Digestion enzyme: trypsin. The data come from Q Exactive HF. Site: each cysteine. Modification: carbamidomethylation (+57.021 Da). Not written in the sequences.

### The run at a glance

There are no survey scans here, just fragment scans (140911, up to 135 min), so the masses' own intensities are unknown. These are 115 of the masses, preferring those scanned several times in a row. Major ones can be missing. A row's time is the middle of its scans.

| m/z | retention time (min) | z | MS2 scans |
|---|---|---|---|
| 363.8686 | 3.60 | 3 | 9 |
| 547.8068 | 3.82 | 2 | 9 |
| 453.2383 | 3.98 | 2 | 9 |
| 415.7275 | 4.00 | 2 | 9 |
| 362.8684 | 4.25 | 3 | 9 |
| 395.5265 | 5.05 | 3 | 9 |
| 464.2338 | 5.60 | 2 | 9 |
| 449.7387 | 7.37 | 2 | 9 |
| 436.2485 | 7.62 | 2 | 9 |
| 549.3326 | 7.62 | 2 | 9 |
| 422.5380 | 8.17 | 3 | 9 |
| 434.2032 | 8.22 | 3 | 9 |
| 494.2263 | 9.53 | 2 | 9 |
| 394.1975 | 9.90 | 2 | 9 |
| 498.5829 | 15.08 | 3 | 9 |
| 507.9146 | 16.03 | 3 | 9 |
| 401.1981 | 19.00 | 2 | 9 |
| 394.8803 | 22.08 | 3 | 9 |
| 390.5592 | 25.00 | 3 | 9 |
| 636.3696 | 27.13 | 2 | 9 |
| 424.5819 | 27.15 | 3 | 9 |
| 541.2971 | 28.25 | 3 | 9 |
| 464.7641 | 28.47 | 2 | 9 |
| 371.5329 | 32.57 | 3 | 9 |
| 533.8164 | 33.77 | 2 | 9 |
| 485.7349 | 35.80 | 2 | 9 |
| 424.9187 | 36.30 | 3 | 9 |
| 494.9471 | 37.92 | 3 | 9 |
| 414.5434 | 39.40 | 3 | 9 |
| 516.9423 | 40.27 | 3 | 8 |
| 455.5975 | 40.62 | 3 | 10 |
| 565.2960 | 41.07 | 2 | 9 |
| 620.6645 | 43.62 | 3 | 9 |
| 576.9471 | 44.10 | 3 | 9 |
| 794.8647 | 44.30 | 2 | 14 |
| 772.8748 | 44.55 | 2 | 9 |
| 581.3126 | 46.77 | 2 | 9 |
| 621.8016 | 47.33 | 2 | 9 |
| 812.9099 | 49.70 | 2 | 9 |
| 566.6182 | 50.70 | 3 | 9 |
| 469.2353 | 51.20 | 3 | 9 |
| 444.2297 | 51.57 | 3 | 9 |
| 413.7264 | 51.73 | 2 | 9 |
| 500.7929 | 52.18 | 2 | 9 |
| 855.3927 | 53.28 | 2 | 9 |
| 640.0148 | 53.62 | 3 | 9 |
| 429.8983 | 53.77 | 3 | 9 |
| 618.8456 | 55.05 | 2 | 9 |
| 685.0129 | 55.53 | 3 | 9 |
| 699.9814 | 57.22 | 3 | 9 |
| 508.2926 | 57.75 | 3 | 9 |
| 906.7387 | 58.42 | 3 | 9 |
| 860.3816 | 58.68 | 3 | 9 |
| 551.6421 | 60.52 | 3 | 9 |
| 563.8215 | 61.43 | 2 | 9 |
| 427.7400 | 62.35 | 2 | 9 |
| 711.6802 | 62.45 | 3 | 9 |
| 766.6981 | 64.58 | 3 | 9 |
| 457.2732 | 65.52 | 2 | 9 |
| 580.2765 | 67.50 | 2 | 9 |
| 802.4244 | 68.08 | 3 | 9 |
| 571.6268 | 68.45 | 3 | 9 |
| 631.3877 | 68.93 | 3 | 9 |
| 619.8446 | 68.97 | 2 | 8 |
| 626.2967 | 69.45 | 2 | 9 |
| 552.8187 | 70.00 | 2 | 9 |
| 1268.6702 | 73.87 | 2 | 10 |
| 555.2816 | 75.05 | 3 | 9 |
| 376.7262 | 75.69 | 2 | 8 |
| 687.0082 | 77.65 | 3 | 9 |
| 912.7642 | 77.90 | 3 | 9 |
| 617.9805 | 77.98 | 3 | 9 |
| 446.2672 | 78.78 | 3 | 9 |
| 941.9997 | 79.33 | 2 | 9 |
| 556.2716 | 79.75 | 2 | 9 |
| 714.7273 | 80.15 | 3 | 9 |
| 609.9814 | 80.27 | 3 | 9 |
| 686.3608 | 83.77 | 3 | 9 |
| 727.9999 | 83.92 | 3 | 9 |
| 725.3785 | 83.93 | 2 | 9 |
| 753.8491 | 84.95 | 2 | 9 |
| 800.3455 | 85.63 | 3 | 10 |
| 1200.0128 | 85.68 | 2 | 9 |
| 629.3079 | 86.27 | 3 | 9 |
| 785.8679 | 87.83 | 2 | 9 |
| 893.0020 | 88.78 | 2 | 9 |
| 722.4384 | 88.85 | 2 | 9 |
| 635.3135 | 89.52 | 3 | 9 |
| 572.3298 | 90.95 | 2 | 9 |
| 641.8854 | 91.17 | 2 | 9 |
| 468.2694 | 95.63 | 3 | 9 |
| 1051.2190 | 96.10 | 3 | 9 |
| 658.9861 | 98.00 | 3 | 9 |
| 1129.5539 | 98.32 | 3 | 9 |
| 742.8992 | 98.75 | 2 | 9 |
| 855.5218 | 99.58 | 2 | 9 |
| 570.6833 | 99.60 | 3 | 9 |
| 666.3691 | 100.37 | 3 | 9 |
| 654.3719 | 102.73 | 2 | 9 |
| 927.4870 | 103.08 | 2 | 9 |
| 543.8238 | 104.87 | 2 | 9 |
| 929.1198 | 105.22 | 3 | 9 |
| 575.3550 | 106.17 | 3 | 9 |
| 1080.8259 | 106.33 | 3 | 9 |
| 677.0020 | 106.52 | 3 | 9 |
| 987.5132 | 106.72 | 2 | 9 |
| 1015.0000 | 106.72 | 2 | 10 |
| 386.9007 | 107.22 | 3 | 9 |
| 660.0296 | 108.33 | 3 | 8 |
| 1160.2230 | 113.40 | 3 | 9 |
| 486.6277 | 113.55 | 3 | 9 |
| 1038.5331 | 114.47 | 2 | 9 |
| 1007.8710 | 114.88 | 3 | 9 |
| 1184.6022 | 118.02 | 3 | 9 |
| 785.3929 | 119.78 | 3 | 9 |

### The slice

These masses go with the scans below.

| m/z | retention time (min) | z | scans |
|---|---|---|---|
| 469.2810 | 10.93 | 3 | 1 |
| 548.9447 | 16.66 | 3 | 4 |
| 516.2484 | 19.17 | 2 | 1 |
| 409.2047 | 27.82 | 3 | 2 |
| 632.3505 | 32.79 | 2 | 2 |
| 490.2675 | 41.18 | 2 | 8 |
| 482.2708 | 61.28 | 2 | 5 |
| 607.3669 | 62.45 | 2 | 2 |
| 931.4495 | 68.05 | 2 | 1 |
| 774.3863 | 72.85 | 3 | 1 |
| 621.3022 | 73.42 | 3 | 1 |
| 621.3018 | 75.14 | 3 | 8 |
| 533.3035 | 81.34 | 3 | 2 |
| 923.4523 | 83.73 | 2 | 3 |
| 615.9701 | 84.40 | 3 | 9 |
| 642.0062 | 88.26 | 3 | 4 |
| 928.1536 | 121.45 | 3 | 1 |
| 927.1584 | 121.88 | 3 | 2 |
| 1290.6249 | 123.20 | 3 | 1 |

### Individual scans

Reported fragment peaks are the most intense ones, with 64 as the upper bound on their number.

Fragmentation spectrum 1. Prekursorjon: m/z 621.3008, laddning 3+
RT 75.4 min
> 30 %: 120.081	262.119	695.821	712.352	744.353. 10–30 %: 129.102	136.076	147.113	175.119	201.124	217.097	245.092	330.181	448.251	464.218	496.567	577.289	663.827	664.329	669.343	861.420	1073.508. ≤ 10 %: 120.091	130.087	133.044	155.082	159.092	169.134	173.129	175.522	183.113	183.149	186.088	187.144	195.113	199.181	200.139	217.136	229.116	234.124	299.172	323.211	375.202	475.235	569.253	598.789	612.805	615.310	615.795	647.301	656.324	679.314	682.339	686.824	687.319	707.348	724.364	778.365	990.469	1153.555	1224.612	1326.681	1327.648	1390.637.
Marked peaks:
* 175.119 = y1+
* 448.251 = y4+
* 577.289 = y5+
* 724.364 = y6+
* 861.420 = y7+
* 990.469 = y8+
* 569.253 = y9++
* 647.301 = y11++
* 1390.637 = y12+
* 695.821 = y12++
* 744.353 = y13++
* 496.567 = y13+++
* 262.119 = b2+
* 375.202 = b3+
* 330.181 = y3-NH3+
* 707.348 = y6-NH3+
* 1073.508 = y9-CH4SO+
* 663.827 = y12-CH4SO++
* 686.824 = y12-H2O++
* 687.319 = y12-NH3++
* 712.352 = y13-CH4SO++
* 245.092 = b2-NH3+
* 234.124 = a2+
* 155.082 = int(PG)
* 195.113 = int(PP)
* 120.081 = Imm-F
* 664.329 = y12-CH4SO++ iso1
Call: FNLPPGVM[Oxidation]EHFETATR
Chance of being right: 99%
Lower-ranked matches: nothing close

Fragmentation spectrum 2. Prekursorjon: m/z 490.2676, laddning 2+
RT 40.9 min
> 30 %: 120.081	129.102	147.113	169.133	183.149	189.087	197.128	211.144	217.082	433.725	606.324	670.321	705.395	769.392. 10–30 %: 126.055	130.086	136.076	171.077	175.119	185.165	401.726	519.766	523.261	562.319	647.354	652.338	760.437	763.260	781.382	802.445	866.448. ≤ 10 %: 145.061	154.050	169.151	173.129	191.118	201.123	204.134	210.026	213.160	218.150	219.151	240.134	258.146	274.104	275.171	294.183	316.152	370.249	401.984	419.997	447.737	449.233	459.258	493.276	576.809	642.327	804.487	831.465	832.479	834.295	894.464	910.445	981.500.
Marked peaks:
* 147.113 = y1+
* 218.150 = y2+
* 275.171 = y3+
* 523.261 = y5+
* 670.321 = y6+
* 769.392 = y7+
* 866.448 = y8+
* 433.725 = y8++
* 211.144 = b2+
* 129.102 = y1-H2O+
* 130.086 = y1-NH3+
* 201.123 = y2-NH3+
* 258.146 = y3-NH3+
* 459.258 = y5-CH4SO+
* 606.324 = y6-CH4SO+
* 705.395 = y7-CH4SO+
* 802.445 = y8-CH4SO+
* 401.726 = y8-CH4SO++
* 183.149 = a2+
* 120.081 = Imm-F
Call: LPVFTM[Oxidation]GAK
Chance of being right: 99%
Lower-ranked matches: nothing close

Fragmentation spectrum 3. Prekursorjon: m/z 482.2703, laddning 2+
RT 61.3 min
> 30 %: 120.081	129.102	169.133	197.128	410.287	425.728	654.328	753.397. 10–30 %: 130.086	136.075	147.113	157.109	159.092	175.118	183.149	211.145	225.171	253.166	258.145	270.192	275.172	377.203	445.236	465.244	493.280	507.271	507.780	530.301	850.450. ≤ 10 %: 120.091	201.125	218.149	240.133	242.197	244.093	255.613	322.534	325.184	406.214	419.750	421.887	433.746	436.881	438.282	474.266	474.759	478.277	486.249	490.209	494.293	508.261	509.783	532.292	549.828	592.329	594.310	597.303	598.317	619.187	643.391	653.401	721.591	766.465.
Relative to scan 2, the neutral mass is about 15.99 Da lighter. Recurring here: scan 2's b2+, y1+, y2+ and y3+. Shifted by that mass, divided by the ion's charge: scan 2's y6+ to 654.328, y7+ to 753.397, y8+ to 850.450, y8++ to 425.728.
Marked peaks:
* 147.113 = y1+
* 218.149 = y2+
* 275.172 = y3+
* 406.214 = y4+
* 654.328 = y6+
* 753.397 = y7+
* 377.203 = y7++
* 850.450 = y8+
* 425.728 = y8++
* 211.145 = b2+
* 129.102 = y1-H2O+
* 130.086 = y1-NH3+
* 201.125 = y2-NH3+
* 258.145 = y3-NH3+
* 183.149 = a2+
* 169.133 = int(PV-CO)
* 197.128 = int(PV)
* 120.081 = Imm-F
Call: LPVFTMGAK
Chance of being right: 99%
Lower-ranked matches: nothing close

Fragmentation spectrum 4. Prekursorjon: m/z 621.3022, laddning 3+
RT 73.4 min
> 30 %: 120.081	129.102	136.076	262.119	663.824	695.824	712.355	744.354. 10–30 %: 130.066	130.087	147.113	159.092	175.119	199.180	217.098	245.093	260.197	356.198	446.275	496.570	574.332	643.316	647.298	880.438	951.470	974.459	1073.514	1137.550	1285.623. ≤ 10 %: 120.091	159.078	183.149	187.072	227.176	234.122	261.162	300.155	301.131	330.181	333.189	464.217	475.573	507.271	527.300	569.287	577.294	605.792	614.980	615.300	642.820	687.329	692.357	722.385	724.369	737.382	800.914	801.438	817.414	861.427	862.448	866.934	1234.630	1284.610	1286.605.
Same precursor as scan 1, but 2 min earlier. Shared peaks include scan 1's y1+, y5+, y6+, y7+, y11++, y12++, y13++ and y13+++.
Marked peaks:
* 175.119 = y1+
* 577.294 = y5+
* 724.369 = y6+
* 861.427 = y7+
* 647.298 = y11++
* 695.824 = y12++
* 744.354 = y13++
* 496.570 = y13+++
* 262.119 = b2+
* 1285.623 = b11+
* 643.316 = b11++
* 330.181 = y3-NH3+
* 663.824 = y12-CH4SO++
* 712.355 = y13-CH4SO++
* 245.093 = b2-NH3+
* 234.122 = a2+
* 615.300 = precursor-H2O+++
* 120.081 = Imm-F
Call: FNLPPGVM[Oxidation]EHFETATR
Chance of being right: 99%
Lower-ranked matches: nothing close

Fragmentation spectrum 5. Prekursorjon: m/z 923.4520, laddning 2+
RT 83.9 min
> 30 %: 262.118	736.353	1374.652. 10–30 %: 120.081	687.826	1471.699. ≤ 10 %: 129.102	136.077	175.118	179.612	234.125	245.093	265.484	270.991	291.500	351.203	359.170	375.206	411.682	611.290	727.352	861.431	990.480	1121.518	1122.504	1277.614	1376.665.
Relative to scan 1, this peptide measures about 15.99 Da lighter. Shared peaks include scan 1's b2+, b3+, y1+, y7+ and y8+. Shifted by that mass, divided by the ion's charge: scan 1's y12+ to 1374.652, y12++ to 687.826, y13++ to 736.353.
Marked peaks:
* 175.118 = y1+
* 861.431 = y7+
* 990.480 = y8+
* 1121.518 = y9+
* 1277.614 = y11+
* 1374.652 = y12+
* 687.826 = y12++
* 1471.699 = y13+
* 736.353 = y13++
* 262.118 = b2+
* 375.206 = b3+
* 727.352 = y13-H2O++
* 245.093 = b2-NH3+
* 234.125 = a2+
* 351.203 = int(PPGV)
* 611.290 = int(PPGVME)
* 120.081 = Imm-F
Call: FNLPPGVMEHFETATR
Chance of being right: 99%
Lower-ranked matches: nothing close

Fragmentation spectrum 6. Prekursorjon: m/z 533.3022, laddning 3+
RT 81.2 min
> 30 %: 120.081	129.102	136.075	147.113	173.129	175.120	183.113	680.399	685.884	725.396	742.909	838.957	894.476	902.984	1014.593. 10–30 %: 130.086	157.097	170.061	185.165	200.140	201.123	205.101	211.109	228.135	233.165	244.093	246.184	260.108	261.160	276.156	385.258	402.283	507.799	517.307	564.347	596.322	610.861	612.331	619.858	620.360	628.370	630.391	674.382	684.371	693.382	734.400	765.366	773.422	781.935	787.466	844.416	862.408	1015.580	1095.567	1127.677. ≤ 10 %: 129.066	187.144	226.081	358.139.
Marked peaks:
* 147.113 = y1+
* 276.156 = y2+
* 674.382 = y5+
* 787.466 = y6+
* 1014.593 = y8+
* 507.799 = y8++
* 1127.677 = y9+
* 564.347 = y9++
* 628.370 = y10++
* 685.884 = y11++
* 742.909 = y12++
* 228.135 = b2+
* 129.102 = y1-H2O+
* 130.086 = y1-NH3+
* 619.858 = y10-NH3++
* 734.400 = y12-NH3++
* 211.109 = b2-NH3+
* 596.322 = b10-H2O++
* 200.140 = a2+
Call: LNDQLNLLRELEK
Chance of being right: 99%
Lower-ranked matches: nothing close

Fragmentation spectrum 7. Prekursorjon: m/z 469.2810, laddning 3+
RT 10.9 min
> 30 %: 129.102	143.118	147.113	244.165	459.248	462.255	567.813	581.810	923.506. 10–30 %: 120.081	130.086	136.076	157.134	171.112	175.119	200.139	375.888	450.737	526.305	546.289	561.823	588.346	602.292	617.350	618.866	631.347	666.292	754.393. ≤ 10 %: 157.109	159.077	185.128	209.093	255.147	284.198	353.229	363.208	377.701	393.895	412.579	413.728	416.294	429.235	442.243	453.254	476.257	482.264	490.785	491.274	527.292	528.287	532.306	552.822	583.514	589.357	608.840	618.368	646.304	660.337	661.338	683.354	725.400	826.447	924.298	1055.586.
Marked peaks:
* 175.119 = y1+
* 416.294 = y3+
* 588.346 = y5+
* 725.400 = y6+
* 363.208 = y6++
* 826.447 = y7+
* 413.728 = y7++
* 923.506 = y8+
* 462.255 = y8++
* 526.305 = y9++
* 561.823 = y10++
* 618.368 = y11++
* 412.579 = y11+++
* 171.112 = b2+
* 284.198 = b3+
* 157.109 = y1-H2O+
* 200.139 = y3-NH3++
* 453.254 = y8-H2O++
* 552.822 = y10-H2O++
* 143.118 = a2+
* 618.866 = y11++ iso1
Call: GLLAKPTHGDKIR
Chance of being right: 99%
Lower-ranked matches: nothing close

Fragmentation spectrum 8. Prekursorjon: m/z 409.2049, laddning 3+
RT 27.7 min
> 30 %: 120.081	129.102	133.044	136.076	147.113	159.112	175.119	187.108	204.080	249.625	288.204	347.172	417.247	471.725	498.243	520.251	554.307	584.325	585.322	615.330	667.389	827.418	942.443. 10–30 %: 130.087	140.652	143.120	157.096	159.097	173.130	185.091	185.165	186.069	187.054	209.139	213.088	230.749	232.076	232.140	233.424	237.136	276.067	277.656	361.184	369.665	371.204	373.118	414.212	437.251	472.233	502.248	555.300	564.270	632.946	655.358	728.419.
Marked peaks:
* 175.119 = y1+
* 288.204 = y2+
* 417.247 = y3+
* 554.307 = y4+
* 277.656 = y4++
* 667.389 = y5+
* 827.418 = y6+
* 414.212 = y6++
* 942.443 = y7+
* 471.725 = y7++
* 520.251 = y8++
* 347.172 = y8+++
* 187.108 = b2+
* 159.112 = a2+
* 373.118 = int(PDC)
* 133.044 = Imm-C(cam)
Call: VSPDCLHELR
Chance of being right: 99%
Lower-ranked matches: nothing close

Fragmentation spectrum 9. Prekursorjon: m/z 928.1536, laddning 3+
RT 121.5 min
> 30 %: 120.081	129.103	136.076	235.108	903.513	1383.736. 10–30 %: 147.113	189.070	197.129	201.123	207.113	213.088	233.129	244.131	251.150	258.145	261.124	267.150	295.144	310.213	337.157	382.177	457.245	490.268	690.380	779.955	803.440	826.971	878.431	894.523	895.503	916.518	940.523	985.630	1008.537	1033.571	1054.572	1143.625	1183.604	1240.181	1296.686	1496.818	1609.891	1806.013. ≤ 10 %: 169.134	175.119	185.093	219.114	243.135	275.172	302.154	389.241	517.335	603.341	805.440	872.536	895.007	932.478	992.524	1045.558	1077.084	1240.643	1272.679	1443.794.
Marked peaks:
* 147.113 = y1+
* 389.241 = y3+
* 517.335 = y4+
* 985.630 = y8+
* 189.070 = b2+
* 302.154 = b3+
* 129.103 = y1-H2O+
* 258.145 = y2-H2O+
* 136.076 = Imm-Y
Call: MGLTEYQ[Deamidated]AVKEMQDGILELIKLEK selected as M+2
Chance of being right: 45%
Lower-ranked matches: MGLTEYQAVKEMQ[Deamidated]DGILELIKLEK selected as M+2 - 40%

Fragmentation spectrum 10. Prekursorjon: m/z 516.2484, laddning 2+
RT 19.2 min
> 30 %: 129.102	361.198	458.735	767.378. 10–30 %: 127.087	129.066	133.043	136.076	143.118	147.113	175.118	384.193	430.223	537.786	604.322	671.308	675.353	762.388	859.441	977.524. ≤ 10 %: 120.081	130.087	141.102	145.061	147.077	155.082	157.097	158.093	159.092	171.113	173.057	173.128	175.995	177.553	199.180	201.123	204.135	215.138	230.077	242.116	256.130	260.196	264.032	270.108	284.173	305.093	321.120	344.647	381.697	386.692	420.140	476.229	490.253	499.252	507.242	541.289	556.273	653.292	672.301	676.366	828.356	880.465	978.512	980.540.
Marked peaks:
* 175.118 = y1+
* 361.198 = y2+
* 476.229 = y3+
* 604.322 = y4+
* 675.353 = y5+
* 762.388 = y6+
* 381.697 = y6++
* 859.441 = y7+
* 430.223 = y7++
* 458.735 = y8++
* 173.057 = b2+
* 270.108 = b3+
* 556.273 = b6+
* 671.308 = b7+
* 158.093 = y1-NH3+
* 653.292 = b7-H2O+
* 145.061 = a2+
* 242.116 = a3+
* 507.242 = precursor-H2O++
* 127.087 = int(GP-CO)
* 155.082 = int(GP)
* 256.130 = int(PSA)
* 499.252 = int(PSAKD)
* 159.092 = Imm-W
Call: DGPSAKDWR
Chance of being right: 99%
Lower-ranked matches: nothing close

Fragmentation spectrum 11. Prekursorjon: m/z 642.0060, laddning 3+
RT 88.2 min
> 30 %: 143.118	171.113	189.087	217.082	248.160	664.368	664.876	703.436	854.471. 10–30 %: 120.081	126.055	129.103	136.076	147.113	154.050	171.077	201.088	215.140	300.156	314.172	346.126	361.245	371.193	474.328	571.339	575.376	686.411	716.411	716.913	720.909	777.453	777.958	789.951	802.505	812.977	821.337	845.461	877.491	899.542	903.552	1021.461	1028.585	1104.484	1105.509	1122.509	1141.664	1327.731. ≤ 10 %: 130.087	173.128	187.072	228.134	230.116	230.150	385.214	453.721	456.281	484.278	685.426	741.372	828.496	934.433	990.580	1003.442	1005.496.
Marked peaks:
* 147.113 = y1+
* 248.160 = y2+
* 361.245 = y3+
* 474.328 = y4+
* 575.376 = y5+
* 703.436 = y6+
* 802.505 = y7+
* 903.552 = y8+
* 990.580 = y9+
* 716.411 = y13++
* 789.951 = y14++
* 854.471 = y15++
* 217.082 = b2+
* 346.126 = b3+
* 821.337 = b7+
* 934.433 = b8+
* 1021.461 = b9+
* 1122.509 = b10+
* 129.103 = y1-H2O+
* 130.087 = y1-NH3+
* 230.150 = y2-H2O+
* 685.426 = y6-H2O+
* 686.411 = y6-NH3+
* 845.461 = y15-H2O++
* 1003.442 = b9-H2O+
* 1104.484 = b10-H2O+
* 189.087 = a2+
* 215.140 = int(TL)
* 228.134 = int(VQ)
* 230.116 = int(QT)
* 456.281 = int(QTLL)
* 120.081 = Imm-F
* 716.913 = y13++ iso1
Call: SEEFGRDLSTVQTLLTK
Chance of being right: 99%
Lower-ranked matches: nothing close

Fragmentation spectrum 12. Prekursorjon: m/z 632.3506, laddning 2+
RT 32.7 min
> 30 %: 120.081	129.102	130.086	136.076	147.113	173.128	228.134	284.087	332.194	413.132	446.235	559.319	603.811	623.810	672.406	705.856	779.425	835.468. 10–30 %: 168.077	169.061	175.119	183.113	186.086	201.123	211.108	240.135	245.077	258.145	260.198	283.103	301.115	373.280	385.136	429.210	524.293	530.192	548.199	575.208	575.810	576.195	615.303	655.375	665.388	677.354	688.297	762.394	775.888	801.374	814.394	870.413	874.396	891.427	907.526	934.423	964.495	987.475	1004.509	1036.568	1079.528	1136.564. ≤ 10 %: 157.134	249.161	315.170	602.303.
Marked peaks:
* 147.113 = y1+
* 260.198 = y2+
* 373.280 = y3+
* 665.388 = y5+
* 779.425 = y6+
* 907.526 = y7+
* 1036.568 = y8+
* 575.810 = y9++
* 228.134 = b2+
* 891.427 = b7+
* 1004.509 = b8+
* 129.102 = y1-H2O+
* 130.086 = y1-NH3+
* 762.394 = y6-NH3+
* 211.108 = b2-NH3+
* 874.396 = b7-NH3+
* 987.475 = b8-NH3+
* 136.076 = Imm-Y
Call: LNEKNYELLK
Chance of being right: 99%
Lower-ranked matches: nothing close

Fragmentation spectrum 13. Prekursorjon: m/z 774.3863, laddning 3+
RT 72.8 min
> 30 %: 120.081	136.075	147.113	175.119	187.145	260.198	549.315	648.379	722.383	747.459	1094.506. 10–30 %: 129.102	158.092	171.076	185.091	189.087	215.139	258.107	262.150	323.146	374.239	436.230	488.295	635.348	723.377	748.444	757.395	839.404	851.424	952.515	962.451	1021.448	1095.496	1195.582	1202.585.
Marked peaks:
* 147.113 = y1+
* 260.198 = y2+
* 374.239 = y3+
* 635.348 = y5+
* 722.383 = y6+
* 851.424 = y7+
* 1094.506 = y9+
* 323.146 = b4+
* 436.230 = b5+
* 549.315 = b6+
* 648.379 = b7+
* 747.459 = b8+
* 129.102 = y1-H2O+
* 962.451 = y8-NH3+
* 258.107 = int(QE)
* 120.081 = Imm-F
* 136.075 = Imm-Y
Call: GAHGIIVVYDTTDQESFNNLK
Chance of being right: 99%
Lower-ranked matches: nothing close

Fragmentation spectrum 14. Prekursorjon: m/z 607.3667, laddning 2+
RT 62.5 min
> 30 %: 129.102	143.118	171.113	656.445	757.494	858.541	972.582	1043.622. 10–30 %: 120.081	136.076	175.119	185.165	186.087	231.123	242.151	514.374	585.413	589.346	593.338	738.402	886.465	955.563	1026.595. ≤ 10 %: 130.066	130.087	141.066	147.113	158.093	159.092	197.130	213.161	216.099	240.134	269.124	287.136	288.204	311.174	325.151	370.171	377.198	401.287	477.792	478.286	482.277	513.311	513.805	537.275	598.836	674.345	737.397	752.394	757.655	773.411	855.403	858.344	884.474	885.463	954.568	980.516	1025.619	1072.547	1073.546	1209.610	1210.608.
Marked peaks:
* 175.119 = y1+
* 288.204 = y2+
* 401.287 = y3+
* 514.374 = y4+
* 585.413 = y5+
* 656.445 = y6+
* 757.494 = y7+
* 858.541 = y8+
* 972.582 = y9+
* 1043.622 = y10+
* 171.113 = b2+
* 242.151 = b3+
* 158.093 = y1-NH3+
* 954.568 = y9-H2O+
* 955.563 = y9-NH3+
* 477.792 = y9-H2O++
* 478.286 = y9-NH3++
* 1025.619 = y10-H2O+
* 1026.595 = y10-NH3+
* 513.311 = y10-H2O++
* 513.805 = y10-NH3++
* 143.118 = a2+
* 186.087 = int(AN)
* 216.099 = int(NT)
* 269.124 = int(ANT-H2O)
* 287.136 = int(ANT)
Call: AVANTTAALILR
Chance of being right: 99%
Lower-ranked matches: nothing close

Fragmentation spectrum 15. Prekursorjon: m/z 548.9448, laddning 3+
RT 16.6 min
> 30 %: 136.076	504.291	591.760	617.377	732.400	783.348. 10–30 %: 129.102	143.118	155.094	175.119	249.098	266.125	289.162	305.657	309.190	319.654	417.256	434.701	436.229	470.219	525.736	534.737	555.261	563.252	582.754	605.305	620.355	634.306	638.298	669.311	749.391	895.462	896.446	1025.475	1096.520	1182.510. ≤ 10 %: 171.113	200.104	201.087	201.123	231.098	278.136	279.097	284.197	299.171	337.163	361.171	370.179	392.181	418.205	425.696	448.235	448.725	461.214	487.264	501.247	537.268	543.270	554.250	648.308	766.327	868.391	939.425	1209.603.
Marked peaks:
* 175.119 = y1+
* 289.162 = y2+
* 418.205 = y3+
* 555.261 = y4+
* 278.136 = y4++
* 669.311 = y5+
* 783.348 = y6+
* 392.181 = y6++
* 896.446 = y7+
* 448.725 = y7++
* 1025.475 = y8+
* 1096.520 = y9+
* 1209.603 = y10+
* 605.305 = y10++
* 266.125 = b2+
* 337.163 = b3+
* 436.229 = b4+
* 620.355 = b6+
* 749.391 = b7+
* 766.327 = y6-NH3+
* 249.098 = b2-NH3+
* 537.268 = b10-NH3++
* 543.270 = precursor-NH3+++
* 284.197 = int(AVL)
* 299.171 = int(QAV)
Call: HQAVLAEINNHENR
Chance of being right: 99%
Lower-ranked matches: nothing close

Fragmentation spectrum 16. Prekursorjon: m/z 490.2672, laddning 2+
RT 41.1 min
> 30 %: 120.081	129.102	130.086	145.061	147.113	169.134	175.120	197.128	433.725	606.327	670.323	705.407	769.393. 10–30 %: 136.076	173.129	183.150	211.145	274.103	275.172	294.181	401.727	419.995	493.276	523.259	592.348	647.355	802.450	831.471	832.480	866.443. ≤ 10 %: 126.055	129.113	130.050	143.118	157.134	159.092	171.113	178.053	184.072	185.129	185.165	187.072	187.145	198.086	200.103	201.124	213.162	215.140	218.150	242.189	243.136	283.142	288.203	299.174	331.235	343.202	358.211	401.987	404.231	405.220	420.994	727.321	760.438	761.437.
Same precursor as scan 2 and at about the same time. Recurring here: that scan's y1+, y2+, y3+, y5+, y6+, y7+, y8+ and y8++.
Marked peaks:
* 147.113 = y1+
* 218.150 = y2+
* 275.172 = y3+
* 523.259 = y5+
* 670.323 = y6+
* 769.393 = y7+
* 866.443 = y8+
* 433.725 = y8++
* 211.145 = b2+
* 129.102 = y1-H2O+
* 130.086 = y1-NH3+
* 201.124 = y2-NH3+
* 358.211 = y4-CH4SO+
* 606.327 = y6-CH4SO+
* 802.450 = y8-CH4SO+
* 401.727 = y8-CH4SO++
* 183.150 = a2+
* 120.081 = Imm-F
Call: LPVFTM[Oxidation]GAK
Chance of being right: 99%
Lower-ranked matches: nothing close

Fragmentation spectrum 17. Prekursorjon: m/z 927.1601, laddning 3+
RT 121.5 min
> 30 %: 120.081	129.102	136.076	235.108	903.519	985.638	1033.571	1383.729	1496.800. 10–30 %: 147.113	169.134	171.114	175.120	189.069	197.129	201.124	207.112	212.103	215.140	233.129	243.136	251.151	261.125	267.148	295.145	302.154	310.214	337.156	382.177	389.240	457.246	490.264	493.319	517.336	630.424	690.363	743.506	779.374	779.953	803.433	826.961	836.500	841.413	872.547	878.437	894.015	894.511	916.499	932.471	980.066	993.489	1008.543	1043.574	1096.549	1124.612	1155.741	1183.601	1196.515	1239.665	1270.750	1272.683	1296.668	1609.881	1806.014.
Marked peaks:
* 147.113 = y1+
* 389.240 = y3+
* 517.336 = y4+
* 630.424 = y5+
* 743.506 = y6+
* 872.547 = y7+
* 985.638 = y8+
* 493.319 = y8++
* 1155.741 = y10+
* 1270.750 = y11+
* 894.015 = y15++
* 1124.612 = y19++
* 1239.665 = y21++
* 189.069 = b2+
* 302.154 = b3+
* 993.489 = b9+
* 129.102 = y1-H2O+
* 136.076 = Imm-Y
* 894.511 = y15++ iso1
Call: MGLTEYQAVKEMQDGILELIKLEK
Chance of being right: 99%
Lower-ranked matches: nothing close

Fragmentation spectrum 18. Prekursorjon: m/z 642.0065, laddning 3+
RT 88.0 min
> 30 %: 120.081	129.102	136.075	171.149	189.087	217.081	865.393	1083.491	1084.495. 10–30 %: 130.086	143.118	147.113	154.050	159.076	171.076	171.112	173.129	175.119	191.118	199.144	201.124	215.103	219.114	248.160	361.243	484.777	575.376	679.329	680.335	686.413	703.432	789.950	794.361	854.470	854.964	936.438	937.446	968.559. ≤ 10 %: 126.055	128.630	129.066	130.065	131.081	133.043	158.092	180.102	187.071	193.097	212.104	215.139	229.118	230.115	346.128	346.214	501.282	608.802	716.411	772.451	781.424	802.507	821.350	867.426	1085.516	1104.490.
Same precursor as scan 11 and at about the same time. Recurring here: scan 11's y2+, y3+, y5+, y6+, y7+, y13++, y14++ and y15++.
Marked peaks:
* 147.113 = y1+
* 248.160 = y2+
* 361.243 = y3+
* 575.376 = y5+
* 703.432 = y6+
* 802.507 = y7+
* 716.411 = y13++
* 789.950 = y14++
* 854.470 = y15++
* 217.081 = b2+
* 346.128 = b3+
* 821.350 = b7+
* 129.102 = y1-H2O+
* 130.086 = y1-NH3+
* 686.413 = y6-NH3+
* 781.424 = y14-NH3++
* 1104.490 = b10-H2O+
* 189.087 = a2+
* 120.081 = Imm-F
Call: SEEFGRDLSTVQTLLTK
Chance of being right: 99%
Lower-ranked matches: nothing close

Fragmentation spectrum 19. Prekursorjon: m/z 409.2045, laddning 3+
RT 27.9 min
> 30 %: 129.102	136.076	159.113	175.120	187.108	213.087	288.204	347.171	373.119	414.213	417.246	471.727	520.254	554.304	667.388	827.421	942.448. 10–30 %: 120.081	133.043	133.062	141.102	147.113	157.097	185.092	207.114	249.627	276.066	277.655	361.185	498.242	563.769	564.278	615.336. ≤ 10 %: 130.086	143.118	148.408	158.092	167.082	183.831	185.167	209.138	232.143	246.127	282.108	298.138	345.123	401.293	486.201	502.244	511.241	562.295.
The same precursor as scan 8 and at about the same time. Recurring here: that scan's y4++, y5+, y6+, y6++, y7+, y7++, y8++ and y8+++.
Marked peaks:
* 175.120 = y1+
* 288.204 = y2+
* 417.246 = y3+
* 554.304 = y4+
* 277.655 = y4++
* 667.388 = y5+
* 827.421 = y6+
* 414.213 = y6++
* 942.448 = y7+
* 471.727 = y7++
* 520.254 = y8++
* 347.171 = y8+++
* 563.769 = y9++
* 187.108 = b2+
* 158.092 = y1-NH3+
* 159.113 = a2+
* 157.097 = int(SP-CO)
* 167.082 = int(SP-H2O)
* 185.092 = int(SP)
* 213.087 = int(PD)
* 276.066 = int(DC)
* 373.119 = int(PDC)
* 486.201 = int(PDCL)
* 133.043 = Imm-C(cam)
Call: VSPDCLHELR
Chance of being right: 99%
Lower-ranked matches: nothing close

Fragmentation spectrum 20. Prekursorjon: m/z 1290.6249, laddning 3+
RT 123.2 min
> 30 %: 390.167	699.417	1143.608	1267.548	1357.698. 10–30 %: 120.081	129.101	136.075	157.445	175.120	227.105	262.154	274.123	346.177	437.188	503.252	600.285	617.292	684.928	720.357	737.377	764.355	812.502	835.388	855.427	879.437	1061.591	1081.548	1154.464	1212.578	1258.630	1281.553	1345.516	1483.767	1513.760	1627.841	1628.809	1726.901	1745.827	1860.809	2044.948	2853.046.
Marked peaks:
* 175.120 = y1+
* 262.154 = y2+
* 699.417 = y6+
* 812.502 = y7+
* 1143.608 = y10+
* 1258.630 = y11+
* 1357.698 = y12+
* 1627.841 = y15+
* 1726.901 = y16+
* 1154.464 = b9+
* 1267.548 = b10+
* 227.105 = int(PE)
* 390.167 = int(PEY)
* 503.252 = int(IPEY)
* 617.292 = int(PEYLN)
* 120.081 = Imm-F
* 136.075 = Imm-Y
Call: VFIM[Oxidation]ENCEDLIPEYLNFVNGVVDSEDLPLNISR
Chance of being right: 80%
Lower-ranked matches: VFIM[Oxidation]DNCEELIPDYLNFINGVVDSEDLPLNISR - 10%

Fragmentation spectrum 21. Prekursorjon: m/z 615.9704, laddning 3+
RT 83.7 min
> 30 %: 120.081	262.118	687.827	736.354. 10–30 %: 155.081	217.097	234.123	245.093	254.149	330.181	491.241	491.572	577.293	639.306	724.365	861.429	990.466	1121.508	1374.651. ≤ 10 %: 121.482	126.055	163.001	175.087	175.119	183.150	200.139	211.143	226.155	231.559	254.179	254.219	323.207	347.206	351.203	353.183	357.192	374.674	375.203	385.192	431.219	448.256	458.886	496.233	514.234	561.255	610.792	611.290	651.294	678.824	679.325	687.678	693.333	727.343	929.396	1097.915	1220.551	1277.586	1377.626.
Same neutral mass as scan 5, in a different charge state and at about the same time. Recurring here: that scan's y1+, y7+, y8+, y9+, y11+, y12+, y12++ and y13++.
Marked peaks:
* 175.119 = y1+
* 347.206 = y3+
* 448.256 = y4+
* 577.293 = y5+
* 724.365 = y6+
* 861.429 = y7+
* 431.219 = y7++
* 990.466 = y8+
* 1121.508 = y9+
* 561.255 = y9++
* 1220.551 = y10+
* 610.792 = y10++
* 1277.586 = y11+
* 639.306 = y11++
* 1374.651 = y12+
* 687.827 = y12++
* 736.354 = y13++
* 491.241 = y13+++
* 262.118 = b2+
* 375.203 = b3+
* 330.181 = y3-NH3+
* 678.824 = y12-H2O++
* 679.325 = y12-NH3++
* 727.343 = y13-H2O++
* 245.093 = b2-NH3+
* 357.192 = b3-H2O+
* 234.123 = a2+
* 155.081 = int(PG)
* 183.150 = int(LP-CO)
* 211.143 = int(LP)
* 254.149 = int(PGV)
* 351.203 = int(PPGV)
* 385.192 = int(PGVM)
* 514.234 = int(PGVME)
* 611.290 = int(PPGVME)
* 651.294 = int(PGVMEH)
* 120.081 = Imm-F
* 491.572 = y13+++ iso1
Call: FNLPPGVMEHFETATR
Chance of being right: 99%
Lower-ranked matches: nothing close

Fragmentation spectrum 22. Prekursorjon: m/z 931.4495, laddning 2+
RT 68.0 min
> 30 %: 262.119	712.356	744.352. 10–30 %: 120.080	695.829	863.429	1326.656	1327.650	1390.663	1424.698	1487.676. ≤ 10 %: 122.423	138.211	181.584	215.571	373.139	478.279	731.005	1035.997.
The same neutral mass as scan 4, in a different charge state, but 5 min earlier. Recurring here: scan 4's b2+, y12++ and y13++.
Marked peaks:
* 1390.663 = y12+
* 695.829 = y12++
* 1487.676 = y13+
* 744.352 = y13++
* 262.119 = b2+
* 712.356 = y13-CH4SO++
* 120.080 = Imm-F
Call: FNLPPGVM[Oxidation]EHFETATR
Chance of being right: 60%
Lower-ranked matches: nothing close

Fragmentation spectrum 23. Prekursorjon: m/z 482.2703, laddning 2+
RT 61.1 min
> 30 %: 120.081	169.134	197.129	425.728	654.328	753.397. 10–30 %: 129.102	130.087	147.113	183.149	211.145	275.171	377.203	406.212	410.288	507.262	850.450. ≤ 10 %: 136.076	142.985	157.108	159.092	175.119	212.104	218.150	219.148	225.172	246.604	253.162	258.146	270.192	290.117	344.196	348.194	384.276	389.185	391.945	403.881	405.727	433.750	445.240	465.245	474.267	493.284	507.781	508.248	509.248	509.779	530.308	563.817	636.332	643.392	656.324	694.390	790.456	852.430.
Same precursor as scan 3 and at about the same time. Shared peaks include scan 3's y2+, y3+, y4+, y6+, y7+, y7++, y8+ and y8++.
Marked peaks:
* 147.113 = y1+
* 218.150 = y2+
* 275.171 = y3+
* 406.212 = y4+
* 507.262 = y5+
* 654.328 = y6+
* 753.397 = y7+
* 377.203 = y7++
* 850.450 = y8+
* 425.728 = y8++
* 211.145 = b2+
* 129.102 = y1-H2O+
* 130.087 = y1-NH3+
* 258.146 = y3-NH3+
* 389.185 = y4-NH3+
* 183.149 = a2+
* 169.134 = int(PV-CO)
* 197.129 = int(PV)
* 290.117 = int(TMG)
* 344.196 = int(PVF)
* 348.194 = int(VFT)
* 120.081 = Imm-F
Call: LPVFTMGAK
Chance of being right: 99%
Lower-ranked matches: nothing close

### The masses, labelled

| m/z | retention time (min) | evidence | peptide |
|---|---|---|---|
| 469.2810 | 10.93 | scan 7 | GLLAKPTHGDKIR |
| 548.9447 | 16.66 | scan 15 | HQAVLAEINNHENR |
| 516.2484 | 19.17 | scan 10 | DGPSAKDWR |
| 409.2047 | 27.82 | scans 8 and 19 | VSPDCLHELR |
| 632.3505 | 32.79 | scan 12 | LNEKNYELLK |
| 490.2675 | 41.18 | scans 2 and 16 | LPVFTM[Oxidation]GAK |
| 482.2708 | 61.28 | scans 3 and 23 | LPVFTMGAK |
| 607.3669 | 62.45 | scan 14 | AVANTTAALILR |
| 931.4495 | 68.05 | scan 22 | FNLPPGVM[Oxidation]EHFETATR (uncertain) |
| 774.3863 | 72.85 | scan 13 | GAHGIIVVYDTTDQESFNNLK |
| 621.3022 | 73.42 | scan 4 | FNLPPGVM[Oxidation]EHFETATR |
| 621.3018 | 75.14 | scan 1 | FNLPPGVM[Oxidation]EHFETATR |
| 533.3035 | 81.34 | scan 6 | LNDQLNLLRELEK |
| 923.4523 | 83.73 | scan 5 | FNLPPGVMEHFETATR |
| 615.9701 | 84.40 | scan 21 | FNLPPGVMEHFETATR |
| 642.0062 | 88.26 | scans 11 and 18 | SEEFGRDLSTVQTLLTK |
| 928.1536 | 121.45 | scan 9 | MGLTEYQ[Deamidated]AVKEMQDGILELIKLEK selected as M+2 (uncertain) |
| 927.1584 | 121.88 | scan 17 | MGLTEYQAVKEMQDGILELIKLEK |
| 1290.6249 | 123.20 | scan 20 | VFIM[Oxidation]ENCEDLIPEYLNFVNGVVDSEDLPLNISR (uncertain) |